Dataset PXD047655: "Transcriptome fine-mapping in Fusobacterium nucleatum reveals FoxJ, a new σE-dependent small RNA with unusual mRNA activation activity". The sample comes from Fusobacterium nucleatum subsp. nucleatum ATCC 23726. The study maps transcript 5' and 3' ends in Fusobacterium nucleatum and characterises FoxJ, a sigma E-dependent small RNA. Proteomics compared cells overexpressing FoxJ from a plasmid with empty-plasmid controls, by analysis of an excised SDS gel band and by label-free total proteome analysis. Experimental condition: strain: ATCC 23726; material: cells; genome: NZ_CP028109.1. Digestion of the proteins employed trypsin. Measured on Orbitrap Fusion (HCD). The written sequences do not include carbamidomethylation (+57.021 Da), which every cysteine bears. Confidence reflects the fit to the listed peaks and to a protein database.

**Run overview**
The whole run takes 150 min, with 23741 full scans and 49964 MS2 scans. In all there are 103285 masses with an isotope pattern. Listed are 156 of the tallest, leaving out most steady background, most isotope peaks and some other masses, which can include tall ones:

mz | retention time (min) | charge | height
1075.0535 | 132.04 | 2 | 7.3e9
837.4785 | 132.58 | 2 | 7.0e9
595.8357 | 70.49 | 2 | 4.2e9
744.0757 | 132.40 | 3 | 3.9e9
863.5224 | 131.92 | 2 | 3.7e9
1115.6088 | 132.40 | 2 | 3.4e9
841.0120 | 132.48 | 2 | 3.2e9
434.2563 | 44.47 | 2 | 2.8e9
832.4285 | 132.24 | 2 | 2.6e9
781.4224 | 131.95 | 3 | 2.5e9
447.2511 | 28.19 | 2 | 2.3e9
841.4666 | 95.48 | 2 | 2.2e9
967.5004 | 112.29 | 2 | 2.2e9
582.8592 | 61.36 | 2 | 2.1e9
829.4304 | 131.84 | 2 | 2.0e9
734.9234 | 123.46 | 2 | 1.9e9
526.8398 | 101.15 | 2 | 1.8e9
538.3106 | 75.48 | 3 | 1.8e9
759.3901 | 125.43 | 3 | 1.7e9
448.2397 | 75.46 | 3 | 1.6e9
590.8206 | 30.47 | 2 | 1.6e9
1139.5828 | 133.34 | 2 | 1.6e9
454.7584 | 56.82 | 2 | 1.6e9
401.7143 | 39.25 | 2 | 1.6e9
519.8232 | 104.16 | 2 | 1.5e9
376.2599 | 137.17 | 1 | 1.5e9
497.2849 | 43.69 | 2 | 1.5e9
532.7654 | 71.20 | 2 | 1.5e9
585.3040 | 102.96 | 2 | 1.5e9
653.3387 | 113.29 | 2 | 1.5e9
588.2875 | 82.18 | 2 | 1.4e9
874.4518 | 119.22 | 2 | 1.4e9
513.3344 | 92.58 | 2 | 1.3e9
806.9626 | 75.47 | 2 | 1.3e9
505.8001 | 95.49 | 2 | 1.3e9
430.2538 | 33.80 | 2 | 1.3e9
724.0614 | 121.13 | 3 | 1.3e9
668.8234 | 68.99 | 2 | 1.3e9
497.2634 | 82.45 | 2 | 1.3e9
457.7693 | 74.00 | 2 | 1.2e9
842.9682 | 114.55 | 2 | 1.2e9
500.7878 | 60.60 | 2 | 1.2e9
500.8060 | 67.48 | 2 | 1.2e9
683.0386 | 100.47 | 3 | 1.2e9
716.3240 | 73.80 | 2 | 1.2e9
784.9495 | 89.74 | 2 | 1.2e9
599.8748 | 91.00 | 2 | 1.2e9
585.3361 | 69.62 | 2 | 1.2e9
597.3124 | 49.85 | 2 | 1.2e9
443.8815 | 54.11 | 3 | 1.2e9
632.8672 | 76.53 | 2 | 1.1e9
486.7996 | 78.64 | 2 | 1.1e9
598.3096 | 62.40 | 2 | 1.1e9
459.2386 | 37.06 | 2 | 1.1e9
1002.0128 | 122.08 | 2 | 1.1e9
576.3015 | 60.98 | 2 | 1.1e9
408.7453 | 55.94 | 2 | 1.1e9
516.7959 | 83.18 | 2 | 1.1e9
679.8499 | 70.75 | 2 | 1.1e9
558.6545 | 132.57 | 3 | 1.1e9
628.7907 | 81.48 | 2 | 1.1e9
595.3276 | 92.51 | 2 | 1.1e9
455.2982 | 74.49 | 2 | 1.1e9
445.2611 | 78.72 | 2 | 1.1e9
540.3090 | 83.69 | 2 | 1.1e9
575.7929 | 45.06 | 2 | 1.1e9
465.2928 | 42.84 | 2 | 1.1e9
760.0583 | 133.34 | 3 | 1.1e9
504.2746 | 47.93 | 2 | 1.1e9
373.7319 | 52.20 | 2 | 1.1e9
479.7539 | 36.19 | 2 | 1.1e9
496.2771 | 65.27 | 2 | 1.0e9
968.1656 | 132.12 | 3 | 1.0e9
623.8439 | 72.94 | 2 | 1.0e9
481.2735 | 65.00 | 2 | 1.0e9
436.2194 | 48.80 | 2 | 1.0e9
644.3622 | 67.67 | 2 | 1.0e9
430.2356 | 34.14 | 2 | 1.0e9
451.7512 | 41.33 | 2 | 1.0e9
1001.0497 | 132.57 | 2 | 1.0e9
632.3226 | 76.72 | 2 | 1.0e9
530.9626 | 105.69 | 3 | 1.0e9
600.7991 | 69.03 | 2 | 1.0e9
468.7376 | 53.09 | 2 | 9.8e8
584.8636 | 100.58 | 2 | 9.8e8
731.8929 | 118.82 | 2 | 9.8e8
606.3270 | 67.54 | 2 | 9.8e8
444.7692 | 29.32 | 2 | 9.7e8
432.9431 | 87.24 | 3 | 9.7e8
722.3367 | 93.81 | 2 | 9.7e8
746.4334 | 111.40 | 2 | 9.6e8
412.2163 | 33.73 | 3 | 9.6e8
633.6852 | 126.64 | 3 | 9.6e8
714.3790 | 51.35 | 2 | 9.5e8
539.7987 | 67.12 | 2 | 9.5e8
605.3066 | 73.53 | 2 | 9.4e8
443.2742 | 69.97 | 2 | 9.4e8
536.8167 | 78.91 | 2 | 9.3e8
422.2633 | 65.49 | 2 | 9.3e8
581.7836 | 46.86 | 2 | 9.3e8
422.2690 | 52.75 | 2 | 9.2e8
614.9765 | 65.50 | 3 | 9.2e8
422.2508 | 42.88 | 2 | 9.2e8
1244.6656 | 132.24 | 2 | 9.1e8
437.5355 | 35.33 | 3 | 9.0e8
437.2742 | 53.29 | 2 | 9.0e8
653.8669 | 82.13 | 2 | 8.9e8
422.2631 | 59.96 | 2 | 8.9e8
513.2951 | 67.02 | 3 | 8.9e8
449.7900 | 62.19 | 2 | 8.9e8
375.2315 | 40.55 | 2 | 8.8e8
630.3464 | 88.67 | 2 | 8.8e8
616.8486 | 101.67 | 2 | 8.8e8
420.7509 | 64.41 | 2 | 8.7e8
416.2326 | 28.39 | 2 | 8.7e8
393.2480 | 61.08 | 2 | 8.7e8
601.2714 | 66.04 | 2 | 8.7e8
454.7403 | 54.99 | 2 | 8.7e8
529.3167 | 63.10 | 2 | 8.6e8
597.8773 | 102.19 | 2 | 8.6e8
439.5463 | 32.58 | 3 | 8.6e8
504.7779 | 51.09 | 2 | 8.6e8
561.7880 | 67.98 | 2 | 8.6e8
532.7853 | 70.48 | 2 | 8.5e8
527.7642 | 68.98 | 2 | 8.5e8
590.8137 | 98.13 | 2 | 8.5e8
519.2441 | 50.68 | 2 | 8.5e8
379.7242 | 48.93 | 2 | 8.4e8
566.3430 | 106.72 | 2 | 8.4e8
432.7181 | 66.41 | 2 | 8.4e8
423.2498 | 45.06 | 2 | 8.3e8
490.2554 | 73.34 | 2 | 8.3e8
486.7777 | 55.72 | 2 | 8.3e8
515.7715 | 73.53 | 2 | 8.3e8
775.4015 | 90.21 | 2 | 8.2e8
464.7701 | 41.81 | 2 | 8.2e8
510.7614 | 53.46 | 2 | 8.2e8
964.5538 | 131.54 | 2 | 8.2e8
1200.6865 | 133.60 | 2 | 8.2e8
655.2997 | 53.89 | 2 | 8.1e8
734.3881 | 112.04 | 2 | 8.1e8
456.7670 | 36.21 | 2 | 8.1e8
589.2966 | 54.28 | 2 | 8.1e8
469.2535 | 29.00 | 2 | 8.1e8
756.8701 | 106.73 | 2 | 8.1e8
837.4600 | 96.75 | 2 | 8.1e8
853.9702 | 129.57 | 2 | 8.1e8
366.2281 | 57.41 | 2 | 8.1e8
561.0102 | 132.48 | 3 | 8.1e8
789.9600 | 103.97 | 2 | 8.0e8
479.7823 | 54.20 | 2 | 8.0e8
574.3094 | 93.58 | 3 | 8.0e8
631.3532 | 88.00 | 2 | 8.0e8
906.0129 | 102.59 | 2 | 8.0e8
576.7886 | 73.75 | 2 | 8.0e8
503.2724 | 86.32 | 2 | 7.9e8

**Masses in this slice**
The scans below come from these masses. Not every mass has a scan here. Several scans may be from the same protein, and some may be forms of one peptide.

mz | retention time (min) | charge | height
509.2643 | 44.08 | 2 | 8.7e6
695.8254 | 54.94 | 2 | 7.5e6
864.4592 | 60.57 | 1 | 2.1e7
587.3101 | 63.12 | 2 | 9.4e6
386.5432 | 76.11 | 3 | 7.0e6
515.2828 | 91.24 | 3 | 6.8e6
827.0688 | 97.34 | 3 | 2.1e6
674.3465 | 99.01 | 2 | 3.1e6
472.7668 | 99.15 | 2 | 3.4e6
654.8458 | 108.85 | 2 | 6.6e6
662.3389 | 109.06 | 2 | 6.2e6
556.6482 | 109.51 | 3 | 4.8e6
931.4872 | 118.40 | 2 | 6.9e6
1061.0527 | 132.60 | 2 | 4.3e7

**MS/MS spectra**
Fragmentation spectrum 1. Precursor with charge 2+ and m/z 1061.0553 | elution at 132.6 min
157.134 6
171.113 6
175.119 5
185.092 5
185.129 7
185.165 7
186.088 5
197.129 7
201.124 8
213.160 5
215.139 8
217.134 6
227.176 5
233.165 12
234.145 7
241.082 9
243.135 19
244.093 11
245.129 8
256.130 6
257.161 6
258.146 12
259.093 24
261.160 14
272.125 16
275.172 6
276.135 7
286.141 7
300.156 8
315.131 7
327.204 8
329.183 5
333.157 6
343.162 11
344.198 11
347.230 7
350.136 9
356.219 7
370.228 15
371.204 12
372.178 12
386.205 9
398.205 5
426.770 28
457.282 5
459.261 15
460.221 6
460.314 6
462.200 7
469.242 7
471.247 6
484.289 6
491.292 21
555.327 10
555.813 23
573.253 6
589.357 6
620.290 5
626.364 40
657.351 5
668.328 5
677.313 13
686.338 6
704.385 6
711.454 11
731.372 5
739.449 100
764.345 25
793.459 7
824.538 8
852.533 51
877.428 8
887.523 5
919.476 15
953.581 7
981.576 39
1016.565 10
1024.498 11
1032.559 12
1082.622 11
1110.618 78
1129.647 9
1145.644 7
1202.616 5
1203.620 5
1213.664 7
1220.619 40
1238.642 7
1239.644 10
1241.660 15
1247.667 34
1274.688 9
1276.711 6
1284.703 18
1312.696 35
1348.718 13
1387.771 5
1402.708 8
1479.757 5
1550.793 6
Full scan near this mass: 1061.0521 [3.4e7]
Possible sequences:
- GDVAYDLLEILSQDELLSK	uncertain
- GDVAYDILEILSQDELLSK	uncertain
Assigned peaks for the leading candidate: [(234.145, "y2 +SK"), (347.230, "y3 +L"), (460.314, "y4 +L"), (589.357, "y5 +E"), (704.385, "y6 +D"), (919.476, "y8 +SQ"), (1032.559, "y9 +L"), (1145.644, "y10 +I"), (1274.688, "y11 +E"), (1387.771, "y12 +L"), (272.125, "b3 +GDV"), (343.162, "b4 +A")]

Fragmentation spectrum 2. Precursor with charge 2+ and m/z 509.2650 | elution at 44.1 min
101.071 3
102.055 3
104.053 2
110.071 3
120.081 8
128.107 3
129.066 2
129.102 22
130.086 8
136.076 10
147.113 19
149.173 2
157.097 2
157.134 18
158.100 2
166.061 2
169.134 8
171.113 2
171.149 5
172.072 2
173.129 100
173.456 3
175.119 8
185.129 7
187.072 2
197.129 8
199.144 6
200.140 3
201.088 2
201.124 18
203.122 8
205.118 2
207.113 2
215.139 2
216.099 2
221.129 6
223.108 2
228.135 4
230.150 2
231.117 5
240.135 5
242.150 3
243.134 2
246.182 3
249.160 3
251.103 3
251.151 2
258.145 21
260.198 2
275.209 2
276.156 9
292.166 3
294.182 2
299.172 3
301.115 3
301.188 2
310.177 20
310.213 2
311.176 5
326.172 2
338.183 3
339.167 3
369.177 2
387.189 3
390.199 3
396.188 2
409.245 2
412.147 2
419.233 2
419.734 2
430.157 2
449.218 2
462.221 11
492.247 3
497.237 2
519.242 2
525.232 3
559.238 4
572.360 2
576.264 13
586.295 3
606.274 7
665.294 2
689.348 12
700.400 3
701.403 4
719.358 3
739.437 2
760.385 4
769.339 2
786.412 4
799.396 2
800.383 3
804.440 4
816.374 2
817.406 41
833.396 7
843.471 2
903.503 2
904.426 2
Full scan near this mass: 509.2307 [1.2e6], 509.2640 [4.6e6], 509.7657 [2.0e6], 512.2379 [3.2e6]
Possible sequences:
- ALNLSENEK	secure
Assigned peaks: [(147.113, "y1 +K"), (276.156, "y2 +E"), (390.199, "y3 +N"), (519.242, "y4 +E"), (606.274, "y5 +S"), (719.358, "y6 +L"), (833.396, "y7 +N"), (185.129, "b2 +AL"), (299.172, "b3 +N"), (129.102, "y1-H2O"), (130.086, "y1-NH3"), (258.145, "y2-H2O"), (816.374, "y7-NH3"), (157.134, "a2"), (102.055, "Imm-E")]

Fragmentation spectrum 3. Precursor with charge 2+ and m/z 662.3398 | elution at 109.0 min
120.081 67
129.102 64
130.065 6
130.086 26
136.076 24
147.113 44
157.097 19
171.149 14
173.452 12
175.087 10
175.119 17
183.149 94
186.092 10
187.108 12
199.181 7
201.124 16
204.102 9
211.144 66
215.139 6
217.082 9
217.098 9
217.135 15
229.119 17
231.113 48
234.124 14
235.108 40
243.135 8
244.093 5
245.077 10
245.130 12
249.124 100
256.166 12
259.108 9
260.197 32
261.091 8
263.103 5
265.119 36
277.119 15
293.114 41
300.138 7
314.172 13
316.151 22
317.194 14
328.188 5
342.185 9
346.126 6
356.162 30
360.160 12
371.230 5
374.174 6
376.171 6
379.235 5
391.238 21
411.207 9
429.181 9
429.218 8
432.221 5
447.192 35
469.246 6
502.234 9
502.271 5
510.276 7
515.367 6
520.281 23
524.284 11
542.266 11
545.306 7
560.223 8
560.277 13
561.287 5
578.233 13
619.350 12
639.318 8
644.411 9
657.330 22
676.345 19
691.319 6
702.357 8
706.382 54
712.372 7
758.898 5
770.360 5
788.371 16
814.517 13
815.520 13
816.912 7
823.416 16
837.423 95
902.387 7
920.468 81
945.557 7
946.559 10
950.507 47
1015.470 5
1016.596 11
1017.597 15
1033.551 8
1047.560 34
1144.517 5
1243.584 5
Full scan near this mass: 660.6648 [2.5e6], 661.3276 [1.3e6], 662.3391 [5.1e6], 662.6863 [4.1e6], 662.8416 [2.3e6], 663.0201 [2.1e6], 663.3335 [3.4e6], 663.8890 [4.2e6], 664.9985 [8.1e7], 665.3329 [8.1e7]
Possible sequences:
- EFPLMSVEMIK	secure
Assigned peaks: [(147.113, "y1 +K"), (260.197, "y2 +I"), (391.238, "y3 +M"), (520.281, "y4 +E"), (619.350, "y5 +V"), (706.382, "y6 +S"), (837.423, "y7 +M"), (950.507, "y8 +L"), (1047.560, "y9 +P"), (524.284, "y9(2+)"), (277.119, "b2 +EF"), (374.174, "b3 +P"), (129.102, "y1-H2O"), (130.086, "y1-NH3"), (502.271, "y4-H2O"), (259.108, "b2-H2O"), (356.162, "b3-H2O"), (469.246, "b4-H2O"), (249.124, "a2"), (316.151, "int SVE"), (342.185, "int PLM"), (360.160, "int VEM"), (429.218, "int PLMS"), (447.192, "int MSVE"), (657.330, "int PLMSVE"), (120.081, "Imm-F")]

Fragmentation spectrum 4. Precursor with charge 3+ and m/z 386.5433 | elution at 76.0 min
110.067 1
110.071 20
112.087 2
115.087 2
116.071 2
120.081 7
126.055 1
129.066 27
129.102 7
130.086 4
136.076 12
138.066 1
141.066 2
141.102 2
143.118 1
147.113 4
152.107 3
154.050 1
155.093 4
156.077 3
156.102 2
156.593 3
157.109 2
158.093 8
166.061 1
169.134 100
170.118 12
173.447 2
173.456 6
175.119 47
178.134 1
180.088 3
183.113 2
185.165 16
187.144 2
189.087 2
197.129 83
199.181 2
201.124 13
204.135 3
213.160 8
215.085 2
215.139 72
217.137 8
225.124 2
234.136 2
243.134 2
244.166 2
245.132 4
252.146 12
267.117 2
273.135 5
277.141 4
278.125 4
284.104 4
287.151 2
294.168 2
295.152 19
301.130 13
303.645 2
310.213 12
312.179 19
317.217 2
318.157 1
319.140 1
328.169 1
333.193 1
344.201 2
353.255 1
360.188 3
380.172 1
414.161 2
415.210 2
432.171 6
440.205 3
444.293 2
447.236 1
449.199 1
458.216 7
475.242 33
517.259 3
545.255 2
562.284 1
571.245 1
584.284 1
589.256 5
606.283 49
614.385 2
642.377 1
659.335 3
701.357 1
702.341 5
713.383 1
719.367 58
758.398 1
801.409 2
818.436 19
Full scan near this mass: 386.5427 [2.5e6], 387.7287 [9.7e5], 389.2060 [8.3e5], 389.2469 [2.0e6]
Possible sequences:
- EIPVLMYHR	uncertain
- EIPVIMYHR	uncertain
Assigned peaks for the leading candidate: [(175.119, "y1 +R"), (312.179, "y2 +H"), (156.593, "y2(2+)"), (475.242, "y3 +Y"), (606.283, "y4 +M"), (303.645, "y4(2+)"), (719.367, "y5 +L"), (360.188, "y5(2+)"), (818.436, "y6 +V"), (243.134, "b2 +EI"), (157.109, "y1-H2O"), (158.093, "y1-NH3"), (294.168, "y2-H2O"), (295.152, "y2-NH3"), (458.216, "y3-NH3"), (589.256, "y4-NH3"), (702.341, "y5-NH3"), (801.409, "y6-NH3"), (225.124, "b2-H2O"), (215.139, "a2"), (169.134, "int PV-CO"), (185.165, "int VL-CO"), (197.129, "int PV"), (213.160, "int VL"), (217.137, "int LM-CO"), (245.132, "int LM"), (273.135, "int YH-CO"), (301.130, "int YH"), (310.213, "int IPV"), (344.201, "int VLM"), (432.171, "int MYH"), (545.255, "int LMYH"), (110.071, "Imm-H"), (112.087, "Imm-R-NH3"), (136.076, "Imm-Y")]

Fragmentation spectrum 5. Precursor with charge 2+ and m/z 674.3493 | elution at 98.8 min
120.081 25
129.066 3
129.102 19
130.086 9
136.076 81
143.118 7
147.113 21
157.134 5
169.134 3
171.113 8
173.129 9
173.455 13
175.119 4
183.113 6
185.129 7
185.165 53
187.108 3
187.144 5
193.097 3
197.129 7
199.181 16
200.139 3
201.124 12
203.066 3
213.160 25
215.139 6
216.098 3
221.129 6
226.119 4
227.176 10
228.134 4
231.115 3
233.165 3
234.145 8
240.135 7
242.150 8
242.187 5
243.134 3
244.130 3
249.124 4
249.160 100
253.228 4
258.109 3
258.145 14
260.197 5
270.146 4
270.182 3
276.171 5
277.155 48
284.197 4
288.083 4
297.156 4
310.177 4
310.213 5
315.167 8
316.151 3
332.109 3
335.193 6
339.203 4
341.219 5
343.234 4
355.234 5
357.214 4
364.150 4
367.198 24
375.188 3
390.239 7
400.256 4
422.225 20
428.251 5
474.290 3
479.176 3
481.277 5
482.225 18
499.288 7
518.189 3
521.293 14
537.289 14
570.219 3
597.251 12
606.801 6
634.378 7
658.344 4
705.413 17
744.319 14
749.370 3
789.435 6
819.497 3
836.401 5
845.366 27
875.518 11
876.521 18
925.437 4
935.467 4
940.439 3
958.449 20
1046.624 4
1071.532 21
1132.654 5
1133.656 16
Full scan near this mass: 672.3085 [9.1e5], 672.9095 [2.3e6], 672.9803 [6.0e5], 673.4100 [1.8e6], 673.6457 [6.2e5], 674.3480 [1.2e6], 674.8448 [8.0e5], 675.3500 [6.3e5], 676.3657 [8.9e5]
Possible sequences:
- YIILTFDDGYK	probable
Assigned peaks: [(147.113, "y1 +K"), (310.177, "y2 +Y"), (367.198, "y3 +G"), (482.225, "y4 +D"), (597.251, "y5 +D"), (744.319, "y6 +F"), (845.366, "y7 +T"), (958.449, "y8 +L"), (1071.532, "y9 +I"), (277.155, "b2 +YI"), (390.239, "b3 +I"), (129.102, "y1-H2O"), (130.086, "y1-NH3"), (364.150, "y6-NH3(2+)"), (940.439, "y8-H2O"), (249.160, "a2"), (187.144, "int LT-CO"), (197.129, "int LT-H2O"), (199.181, "int II-CO"), (215.139, "int LT"), (221.129, "int TF-CO"), (227.176, "int II"), (231.115, "int TF-H2O"), (249.124, "int TF"), (288.083, "int DDG"), (479.176, "int TFDD"), (120.081, "Imm-F"), (136.076, "Imm-Y")]
Apparently also in the isolation window: VLSGLGIAIVSTSK, 2+, precursor 672.91. Ions: b2 213.160, y2 234.145, y3 335.193, b4 357.214, y4 422.225, y5 521.293, y6 634.378, y7 705.413, y9 875.518, y12 1132.654

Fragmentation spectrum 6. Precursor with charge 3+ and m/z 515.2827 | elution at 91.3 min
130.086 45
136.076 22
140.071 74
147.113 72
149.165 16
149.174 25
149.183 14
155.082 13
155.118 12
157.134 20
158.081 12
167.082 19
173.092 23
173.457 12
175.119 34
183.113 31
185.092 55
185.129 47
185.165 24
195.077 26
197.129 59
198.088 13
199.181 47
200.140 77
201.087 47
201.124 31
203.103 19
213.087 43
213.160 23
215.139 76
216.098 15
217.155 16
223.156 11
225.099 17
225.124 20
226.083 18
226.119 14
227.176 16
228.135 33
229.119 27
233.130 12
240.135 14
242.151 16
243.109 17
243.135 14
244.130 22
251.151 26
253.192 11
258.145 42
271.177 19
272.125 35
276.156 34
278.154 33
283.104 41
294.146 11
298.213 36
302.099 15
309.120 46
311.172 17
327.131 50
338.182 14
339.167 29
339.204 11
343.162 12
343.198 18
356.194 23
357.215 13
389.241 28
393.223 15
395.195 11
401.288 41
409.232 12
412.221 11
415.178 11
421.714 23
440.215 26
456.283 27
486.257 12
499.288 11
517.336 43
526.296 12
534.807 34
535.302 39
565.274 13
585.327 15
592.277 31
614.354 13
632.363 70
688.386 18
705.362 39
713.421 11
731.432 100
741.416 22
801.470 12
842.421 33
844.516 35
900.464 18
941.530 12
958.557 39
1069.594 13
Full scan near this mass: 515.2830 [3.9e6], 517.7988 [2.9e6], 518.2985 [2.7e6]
Possible sequences:
- ETNLQNIVDKIEK	secure
Assigned peaks: [(147.113, "y1 +K"), (276.156, "y2 +E"), (389.241, "y3 +I"), (517.336, "y4 +K"), (632.363, "y5 +D"), (731.432, "y6 +V"), (844.516, "y7 +I"), (958.557, "y8 +N"), (130.086, "y1-NH3"), (258.145, "y2-H2O"), (614.354, "y5-H2O"), (713.421, "y6-H2O"), (357.215, "y6-H2O(2+)"), (941.530, "y8-NH3"), (1069.594, "y9-NH3"), (534.807, "y9-H2O(2+)"), (535.302, "y9-NH3(2+)"), (213.087, "b2-H2O"), (327.131, "b3-H2O"), (440.215, "b4-H2O"), (203.103, "a2"), (343.198, "int VDK"), (356.194, "int NLQ"), (456.283, "int IVDK"), (486.257, "int DKIE")]

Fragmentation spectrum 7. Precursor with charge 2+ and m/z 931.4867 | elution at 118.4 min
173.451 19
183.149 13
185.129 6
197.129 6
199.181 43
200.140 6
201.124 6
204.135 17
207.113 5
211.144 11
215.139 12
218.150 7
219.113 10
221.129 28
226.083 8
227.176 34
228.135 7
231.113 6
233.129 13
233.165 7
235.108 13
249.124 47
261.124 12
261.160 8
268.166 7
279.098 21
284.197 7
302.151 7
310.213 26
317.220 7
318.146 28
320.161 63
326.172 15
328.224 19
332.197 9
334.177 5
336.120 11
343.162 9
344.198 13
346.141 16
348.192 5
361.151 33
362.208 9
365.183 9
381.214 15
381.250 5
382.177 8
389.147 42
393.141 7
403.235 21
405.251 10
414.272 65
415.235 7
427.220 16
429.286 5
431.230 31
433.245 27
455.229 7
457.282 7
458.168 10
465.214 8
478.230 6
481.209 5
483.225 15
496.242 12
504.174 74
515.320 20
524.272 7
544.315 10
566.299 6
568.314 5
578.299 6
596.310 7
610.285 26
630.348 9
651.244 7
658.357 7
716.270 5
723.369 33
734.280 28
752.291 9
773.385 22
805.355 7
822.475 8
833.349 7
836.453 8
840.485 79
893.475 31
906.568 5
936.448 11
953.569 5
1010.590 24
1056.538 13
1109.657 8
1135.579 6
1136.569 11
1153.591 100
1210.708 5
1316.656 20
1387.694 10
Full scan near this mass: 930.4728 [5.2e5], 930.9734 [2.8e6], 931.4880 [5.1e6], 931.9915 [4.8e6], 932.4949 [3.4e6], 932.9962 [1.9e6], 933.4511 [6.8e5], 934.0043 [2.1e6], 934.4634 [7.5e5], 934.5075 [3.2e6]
Possible sequences:
- IITFAYPYGILNDYAK	secure
Assigned peaks: [(218.150, "y2 +AK"), (381.214, "y3 +Y"), (496.242, "y4 +D"), (610.285, "y5 +N"), (723.369, "y6 +L"), (836.453, "y7 +I"), (893.475, "y8 +G"), (1056.538, "y9 +Y"), (1153.591, "y10 +P"), (1316.656, "y11 +Y"), (1387.694, "y12 +A"), (227.176, "b2 +II"), (328.224, "b3 +T"), (200.140, "y2-H2O"), (201.124, "y2-NH3"), (478.230, "y4-H2O"), (1135.579, "y10-H2O"), (1136.569, "y10-NH3"), (310.213, "b3-H2O"), (457.282, "b4-H2O"), (199.181, "a2"), (284.197, "int GIL"), (302.151, "int TFA-H2O"), (318.146, "int PYG"), (320.161, "int TFA"), (334.177, "int YGI"), (343.162, "int LND"), (344.198, "int ITF-H2O"), (362.208, "int ITF"), (382.177, "int FAY"), (393.141, "int NDY"), (431.230, "int PYGI"), (433.245, "int ITFA"), (481.209, "int YPYG"), (483.225, "int TFAY"), (544.315, "int PYGIL"), (658.357, "int PYGILN")]

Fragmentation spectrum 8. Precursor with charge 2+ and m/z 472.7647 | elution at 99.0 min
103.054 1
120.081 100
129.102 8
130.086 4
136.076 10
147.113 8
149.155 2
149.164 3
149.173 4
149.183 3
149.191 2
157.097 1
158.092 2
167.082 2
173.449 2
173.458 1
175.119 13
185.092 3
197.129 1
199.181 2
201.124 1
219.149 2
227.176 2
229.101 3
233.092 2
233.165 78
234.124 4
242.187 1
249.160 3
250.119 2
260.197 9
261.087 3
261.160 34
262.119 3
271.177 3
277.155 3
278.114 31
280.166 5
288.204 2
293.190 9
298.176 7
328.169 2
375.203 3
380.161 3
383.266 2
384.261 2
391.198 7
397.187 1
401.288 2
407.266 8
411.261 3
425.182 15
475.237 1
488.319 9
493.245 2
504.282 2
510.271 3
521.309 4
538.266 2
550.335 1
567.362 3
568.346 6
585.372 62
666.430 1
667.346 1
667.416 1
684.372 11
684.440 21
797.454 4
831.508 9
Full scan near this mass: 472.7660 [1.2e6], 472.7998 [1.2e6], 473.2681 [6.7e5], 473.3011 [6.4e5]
Possible sequences:
- FLYNFLK	secure
Assigned peaks: [(147.113, "y1 +K"), (260.197, "y2 +L"), (407.266, "y3 +F"), (521.309, "y4 +N"), (684.372, "y5 +Y"), (797.454, "y6 +L"), (261.160, "b2 +FL"), (538.266, "b4 +YN"), (129.102, "y1-H2O"), (130.086, "y1-NH3"), (242.187, "y2-H2O"), (504.282, "y4-NH3"), (667.346, "y5-NH3"), (233.165, "a2"), (510.271, "a4"), (234.124, "int NF-CO"), (249.160, "int LY-CO"), (250.119, "int YN-CO"), (262.119, "int NF"), (277.155, "int LY"), (278.114, "int YN"), (375.203, "int NFL"), (391.198, "int LYN"), (425.182, "int YNF"), (120.081, "Imm-F"), (136.076, "Imm-Y")]
Apparently also in the isolation window: IFVPSLLR, 2+, precursor 472.80. Ions: y1 175.119, y2 288.204, y3 401.288, y4 488.319, y5 585.372, y6 684.440, y7 831.508

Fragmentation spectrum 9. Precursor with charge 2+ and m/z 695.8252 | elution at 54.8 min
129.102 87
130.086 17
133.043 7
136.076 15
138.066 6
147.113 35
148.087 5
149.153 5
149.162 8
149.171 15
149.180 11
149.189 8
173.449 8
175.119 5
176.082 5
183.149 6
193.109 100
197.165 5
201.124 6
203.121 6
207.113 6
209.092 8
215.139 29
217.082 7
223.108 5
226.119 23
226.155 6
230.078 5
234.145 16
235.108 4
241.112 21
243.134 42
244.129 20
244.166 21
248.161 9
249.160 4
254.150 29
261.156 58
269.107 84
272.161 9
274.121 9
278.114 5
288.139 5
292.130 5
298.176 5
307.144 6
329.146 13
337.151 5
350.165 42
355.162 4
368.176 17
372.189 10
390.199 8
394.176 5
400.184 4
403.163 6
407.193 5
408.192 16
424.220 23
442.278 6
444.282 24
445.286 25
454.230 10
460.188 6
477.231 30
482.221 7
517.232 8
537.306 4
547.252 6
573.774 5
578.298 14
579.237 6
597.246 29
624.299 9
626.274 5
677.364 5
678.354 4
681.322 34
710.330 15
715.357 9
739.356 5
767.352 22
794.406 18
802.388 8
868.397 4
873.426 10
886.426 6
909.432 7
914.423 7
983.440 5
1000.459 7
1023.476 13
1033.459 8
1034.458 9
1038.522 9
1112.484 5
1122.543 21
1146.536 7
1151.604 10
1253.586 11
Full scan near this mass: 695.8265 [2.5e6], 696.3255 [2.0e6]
Possible sequences:
- HMVNDIGFSENK	secure
Assigned peaks: [(147.113, "y1 +K"), (261.156, "y2 +N"), (390.199, "y3 +E"), (477.231, "y4 +S"), (624.299, "y5 +F"), (681.322, "y6 +G"), (794.406, "y7 +I"), (909.432, "y8 +D"), (1023.476, "y9 +N"), (1122.543, "y10 +V"), (1253.586, "y11 +M"), (269.107, "b2 +HM"), (368.176, "b3 +V"), (482.221, "b4 +N"), (597.246, "b5 +D"), (710.330, "b6 +I"), (767.352, "b7 +G"), (914.423, "b8 +F"), (129.102, "y1-H2O"), (130.086, "y1-NH3"), (244.129, "y2-NH3"), (372.189, "y3-H2O"), (350.165, "b3-H2O"), (579.237, "b5-H2O"), (983.440, "b9-H2O"), (1112.484, "b10-H2O"), (241.112, "a2"), (739.356, "a7"), (886.426, "a8"), (274.121, "int GFS-H2O"), (292.130, "int GFS"), (329.146, "int VND"), (400.184, "int NDIG"), (460.188, "int MVND")]
Apparently also in the isolation window: LELCASHGICTK, 2+, precursor 694.84. Ions: b2 243.134, y2 248.161, y3 408.192, y5 578.298, y6 715.357, y7 802.388, b8 868.397, y8 873.426, y9 1033.459, y10 1146.536

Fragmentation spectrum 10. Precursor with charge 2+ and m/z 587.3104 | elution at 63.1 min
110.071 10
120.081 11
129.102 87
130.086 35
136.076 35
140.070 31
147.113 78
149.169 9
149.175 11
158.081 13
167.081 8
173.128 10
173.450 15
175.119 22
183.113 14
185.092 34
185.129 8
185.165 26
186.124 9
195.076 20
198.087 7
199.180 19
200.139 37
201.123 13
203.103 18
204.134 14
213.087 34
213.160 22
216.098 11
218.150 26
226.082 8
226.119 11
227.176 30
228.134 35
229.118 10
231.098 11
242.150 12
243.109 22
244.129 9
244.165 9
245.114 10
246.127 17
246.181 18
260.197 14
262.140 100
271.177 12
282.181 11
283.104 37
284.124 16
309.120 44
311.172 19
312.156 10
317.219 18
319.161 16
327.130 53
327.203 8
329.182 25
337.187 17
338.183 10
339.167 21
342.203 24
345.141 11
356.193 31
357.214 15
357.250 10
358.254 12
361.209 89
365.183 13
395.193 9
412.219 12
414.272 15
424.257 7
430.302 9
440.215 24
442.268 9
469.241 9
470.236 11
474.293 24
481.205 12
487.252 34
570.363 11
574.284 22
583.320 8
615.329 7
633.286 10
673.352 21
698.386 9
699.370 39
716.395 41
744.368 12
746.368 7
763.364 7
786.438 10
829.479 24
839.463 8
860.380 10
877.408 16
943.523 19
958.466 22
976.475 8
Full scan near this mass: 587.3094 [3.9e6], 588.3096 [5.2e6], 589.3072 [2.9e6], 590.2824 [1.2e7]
Compared with scan 6, the neutral mass is about 370.22 Da lighter. Shared peaks include that scan's y1. Shifted by that mass: that scan's y5 to 262.140 (y2 here), y6 to 361.209 (y3 here), y7 to 474.293 (y4 here).
Possible sequences:
- ETNLQNIVDK	secure
Assigned peaks: [(147.113, "y1 +K"), (262.140, "y2 +D"), (361.209, "y3 +V"), (474.293, "y4 +I"), (716.395, "y6 +QN"), (829.479, "y7 +L"), (943.523, "y8 +N"), (231.098, "b2 +ET"), (345.141, "b3 +N"), (129.102, "y1-H2O"), (130.086, "y1-NH3"), (244.129, "y2-H2O"), (245.114, "y2-NH3"), (698.386, "y6-H2O"), (699.370, "y6-NH3"), (213.087, "b2-H2O"), (327.130, "b3-H2O"), (440.215, "b4-H2O"), (203.103, "a2"), (311.172, "int TNL-H2O"), (327.203, "int NIV"), (329.182, "int TNL"), (356.193, "int NLQ"), (470.236, "int NLQN")]
Apparently also in the isolation window: KIDYNENVIVSPADGK, 3+, precursor 587.97. Ions: y2 204.134, y3 319.161, b3 357.214, y5 487.252, y6 574.284, y7 673.352, b6 763.364, y8 786.438, b7 877.408, b8 976.475

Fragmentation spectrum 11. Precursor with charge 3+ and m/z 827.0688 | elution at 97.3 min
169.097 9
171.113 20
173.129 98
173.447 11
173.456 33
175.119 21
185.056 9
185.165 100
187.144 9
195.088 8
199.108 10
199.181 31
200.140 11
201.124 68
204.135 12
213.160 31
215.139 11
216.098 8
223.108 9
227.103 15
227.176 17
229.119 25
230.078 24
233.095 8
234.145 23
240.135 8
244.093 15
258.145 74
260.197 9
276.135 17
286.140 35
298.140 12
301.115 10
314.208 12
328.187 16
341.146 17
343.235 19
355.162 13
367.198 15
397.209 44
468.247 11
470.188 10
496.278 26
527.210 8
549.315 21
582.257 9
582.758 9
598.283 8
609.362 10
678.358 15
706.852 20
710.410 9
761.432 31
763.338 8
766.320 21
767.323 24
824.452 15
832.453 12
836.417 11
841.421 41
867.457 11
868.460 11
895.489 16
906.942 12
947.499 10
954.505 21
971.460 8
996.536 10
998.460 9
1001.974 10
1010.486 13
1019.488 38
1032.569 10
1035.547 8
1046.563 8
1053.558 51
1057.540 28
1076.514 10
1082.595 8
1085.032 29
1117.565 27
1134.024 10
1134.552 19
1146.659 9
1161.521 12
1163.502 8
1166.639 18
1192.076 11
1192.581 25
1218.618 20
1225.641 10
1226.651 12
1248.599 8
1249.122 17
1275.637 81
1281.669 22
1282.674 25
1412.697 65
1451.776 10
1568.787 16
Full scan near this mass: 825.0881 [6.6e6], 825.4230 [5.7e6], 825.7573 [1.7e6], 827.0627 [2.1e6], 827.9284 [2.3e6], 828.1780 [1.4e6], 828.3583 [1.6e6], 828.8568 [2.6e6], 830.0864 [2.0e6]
Possible sequences:
- VIDNPENEGVHGTYIYENIFR	secure
Assigned peaks: [(175.119, "y1 +R"), (549.315, "y4 +NIF"), (678.358, "y5 +E"), (841.421, "y6 +Y"), (954.505, "y7 +I"), (1117.565, "y8 +Y"), (1218.618, "y9 +T"), (1275.637, "y10 +G"), (1412.697, "y11 +H"), (706.852, "y11(2+)"), (1568.787, "y13 +GV"), (1019.488, "y17(2+)"), (1076.514, "y18(2+) +N"), (1134.024, "y19(2+) +D"), (213.160, "b2 +VI"), (328.187, "b3 +D"), (1010.486, "y17-H2O(2+)"), (185.165, "a2"), (286.140, "int EGV"), (301.115, "int NEG"), (341.146, "int NPE"), (470.188, "int PENE"), (527.210, "int PENEG")]

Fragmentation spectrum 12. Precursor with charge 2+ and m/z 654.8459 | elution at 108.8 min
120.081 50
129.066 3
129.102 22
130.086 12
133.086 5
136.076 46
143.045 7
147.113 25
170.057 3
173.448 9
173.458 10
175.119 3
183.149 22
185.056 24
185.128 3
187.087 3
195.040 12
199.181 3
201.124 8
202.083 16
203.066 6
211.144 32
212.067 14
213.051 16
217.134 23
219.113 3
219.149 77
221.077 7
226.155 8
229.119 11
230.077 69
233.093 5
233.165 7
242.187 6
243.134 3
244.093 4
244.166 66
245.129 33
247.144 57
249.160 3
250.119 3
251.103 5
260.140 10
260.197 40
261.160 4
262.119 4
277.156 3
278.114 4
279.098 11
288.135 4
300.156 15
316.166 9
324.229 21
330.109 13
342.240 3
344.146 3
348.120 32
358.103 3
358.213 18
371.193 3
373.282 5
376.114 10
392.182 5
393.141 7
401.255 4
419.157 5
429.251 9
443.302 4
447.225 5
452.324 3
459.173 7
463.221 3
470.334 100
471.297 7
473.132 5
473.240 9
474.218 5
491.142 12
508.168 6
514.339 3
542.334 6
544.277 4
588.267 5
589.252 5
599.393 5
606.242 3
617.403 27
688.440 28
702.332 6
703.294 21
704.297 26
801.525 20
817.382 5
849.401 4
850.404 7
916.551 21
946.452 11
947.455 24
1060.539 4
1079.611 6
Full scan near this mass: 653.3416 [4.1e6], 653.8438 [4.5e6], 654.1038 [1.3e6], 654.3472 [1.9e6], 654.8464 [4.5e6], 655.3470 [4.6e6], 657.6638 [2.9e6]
Possible sequences:
- DNYDLAFPILK	secure
Assigned peaks: [(147.113, "y1 +K"), (260.197, "y2 +L"), (373.282, "y3 +I"), (470.334, "y4 +P"), (617.403, "y5 +F"), (688.440, "y6 +A"), (801.525, "y7 +L"), (916.551, "y8 +D"), (1079.611, "y9 +Y"), (230.077, "b2 +DN"), (393.141, "b3 +Y"), (508.168, "b4 +D"), (129.102, "y1-H2O"), (130.086, "y1-NH3"), (242.187, "y2-H2O"), (452.324, "y4-H2O"), (212.067, "b2-H2O"), (213.051, "b2-NH3"), (376.114, "b3-NH3"), (491.142, "b4-NH3"), (202.083, "a2"), (300.156, "int DLA"), (316.166, "int AFP"), (324.229, "int PIL"), (358.213, "int FPI"), (392.182, "int YDL"), (429.251, "int LAFP"), (447.225, "int DLAF"), (463.221, "int YDLA"), (471.297, "int FPIL"), (120.081, "Imm-F"), (136.076, "Imm-Y")]
Apparently also in the isolation window: VFLPFIDDDPK, 2+, precursor 653.34. Ions: y2 244.166, b2 247.144, y4 474.218, y6 702.332, y7 849.401, y8 946.452

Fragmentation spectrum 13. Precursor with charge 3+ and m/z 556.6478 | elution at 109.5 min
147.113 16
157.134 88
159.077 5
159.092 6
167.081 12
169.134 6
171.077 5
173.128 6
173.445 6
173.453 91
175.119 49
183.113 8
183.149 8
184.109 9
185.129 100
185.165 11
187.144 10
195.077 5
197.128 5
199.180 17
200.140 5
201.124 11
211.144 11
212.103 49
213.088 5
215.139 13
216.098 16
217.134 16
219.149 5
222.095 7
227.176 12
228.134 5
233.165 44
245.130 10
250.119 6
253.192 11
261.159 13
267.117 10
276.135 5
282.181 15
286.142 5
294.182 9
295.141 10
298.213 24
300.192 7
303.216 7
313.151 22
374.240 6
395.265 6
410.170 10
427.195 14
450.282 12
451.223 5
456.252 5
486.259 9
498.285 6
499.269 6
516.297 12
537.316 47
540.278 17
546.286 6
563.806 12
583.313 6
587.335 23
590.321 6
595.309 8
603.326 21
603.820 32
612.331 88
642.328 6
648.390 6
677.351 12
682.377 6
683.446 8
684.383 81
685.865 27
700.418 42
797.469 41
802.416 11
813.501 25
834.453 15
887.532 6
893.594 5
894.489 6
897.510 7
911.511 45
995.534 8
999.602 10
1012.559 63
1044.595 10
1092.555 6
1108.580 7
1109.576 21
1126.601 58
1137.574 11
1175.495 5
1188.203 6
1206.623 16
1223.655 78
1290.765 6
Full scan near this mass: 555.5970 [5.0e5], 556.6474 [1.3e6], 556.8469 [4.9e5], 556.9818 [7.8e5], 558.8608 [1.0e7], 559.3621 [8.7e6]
Possible sequences:
- IAIFPNTNLFSFKR	secure
Assigned peaks: [(175.119, "y1 +R"), (303.216, "y2 +K"), (450.282, "y3 +F"), (537.316, "y4 +S"), (684.383, "y5 +F"), (797.469, "y6 +L"), (911.511, "y7 +N"), (1012.559, "y8 +T"), (1126.601, "y9 +N"), (563.806, "y9(2+)"), (1223.655, "y10 +P"), (612.331, "y10(2+)"), (685.865, "y11(2+) +F"), (185.129, "b2 +IA"), (298.213, "b3 +I"), (217.134, "y3-NH3(2+)"), (894.489, "y7-NH3"), (995.534, "y8-NH3"), (1109.576, "y9-NH3"), (1206.623, "y10-NH3"), (603.326, "y10-H2O(2+)"), (603.820, "y10-NH3(2+)"), (677.351, "y11-NH3(2+)"), (157.134, "a2"), (184.109, "int PN-CO"), (200.140, "int NL-CO"), (212.103, "int PN"), (216.098, "int NT"), (228.134, "int NL"), (233.165, "int IF-CO"), (245.130, "int FP"), (261.159, "int IF"), (295.141, "int PNT-H2O"), (313.151, "int PNT"), (427.195, "int PNTN"), (540.278, "int PNTNL")]

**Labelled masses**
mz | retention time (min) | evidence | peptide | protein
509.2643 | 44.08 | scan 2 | ALNLSENEK | Polysaccharide deacetylase (D5RBV6)
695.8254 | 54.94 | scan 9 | HMVNDIGFSENK | Polysaccharide deacetylase (D5RBV6)
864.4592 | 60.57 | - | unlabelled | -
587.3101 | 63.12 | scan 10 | ETNLQNIVDK | Polysaccharide deacetylase (D5RBV6)
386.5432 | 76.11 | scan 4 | EIPVLMYHR (I or L uncertain) | a variant or close relative of Polysaccharide deacetylase (D5RBV6)
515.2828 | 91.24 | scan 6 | ETNLQNIVDKIEK | Polysaccharide deacetylase (D5RBV6)
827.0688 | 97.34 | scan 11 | VIDNPENEGVHGTYIYENIFR | Polysaccharide deacetylase (D5RBV6)
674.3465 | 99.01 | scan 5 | YIILTFDDGYK | a variant or close relative of Polysaccharide deacetylase (D5RBV6)
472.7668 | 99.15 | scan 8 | FLYNFLK | Polysaccharide deacetylase (D5RBV6)
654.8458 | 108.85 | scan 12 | DNYDLAFPILK | Polysaccharide deacetylase (D5RBV6)
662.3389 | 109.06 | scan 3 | EFPLMSVEMIK | Polysaccharide deacetylase (D5RBV6)
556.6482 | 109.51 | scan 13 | IAIFPNTNLFSFKR | Polysaccharide deacetylase (D5RBV6)
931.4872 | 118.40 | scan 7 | IITFAYPYGILNDYAK | Polysaccharide deacetylase (D5RBV6)
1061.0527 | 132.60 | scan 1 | GDVAYDLLEILSQDELLSK (I or L uncertain) | Polysaccharide deacetylase (D5RBV6)

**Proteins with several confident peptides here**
- Scans 1, 2, 3, 4, 5, 6, 7, 8, 9, 10, 11, 12 and 13: 13 peptides of Polysaccharide deacetylase (HMPREF0397_0691, D5RBV6) or of its close relatives.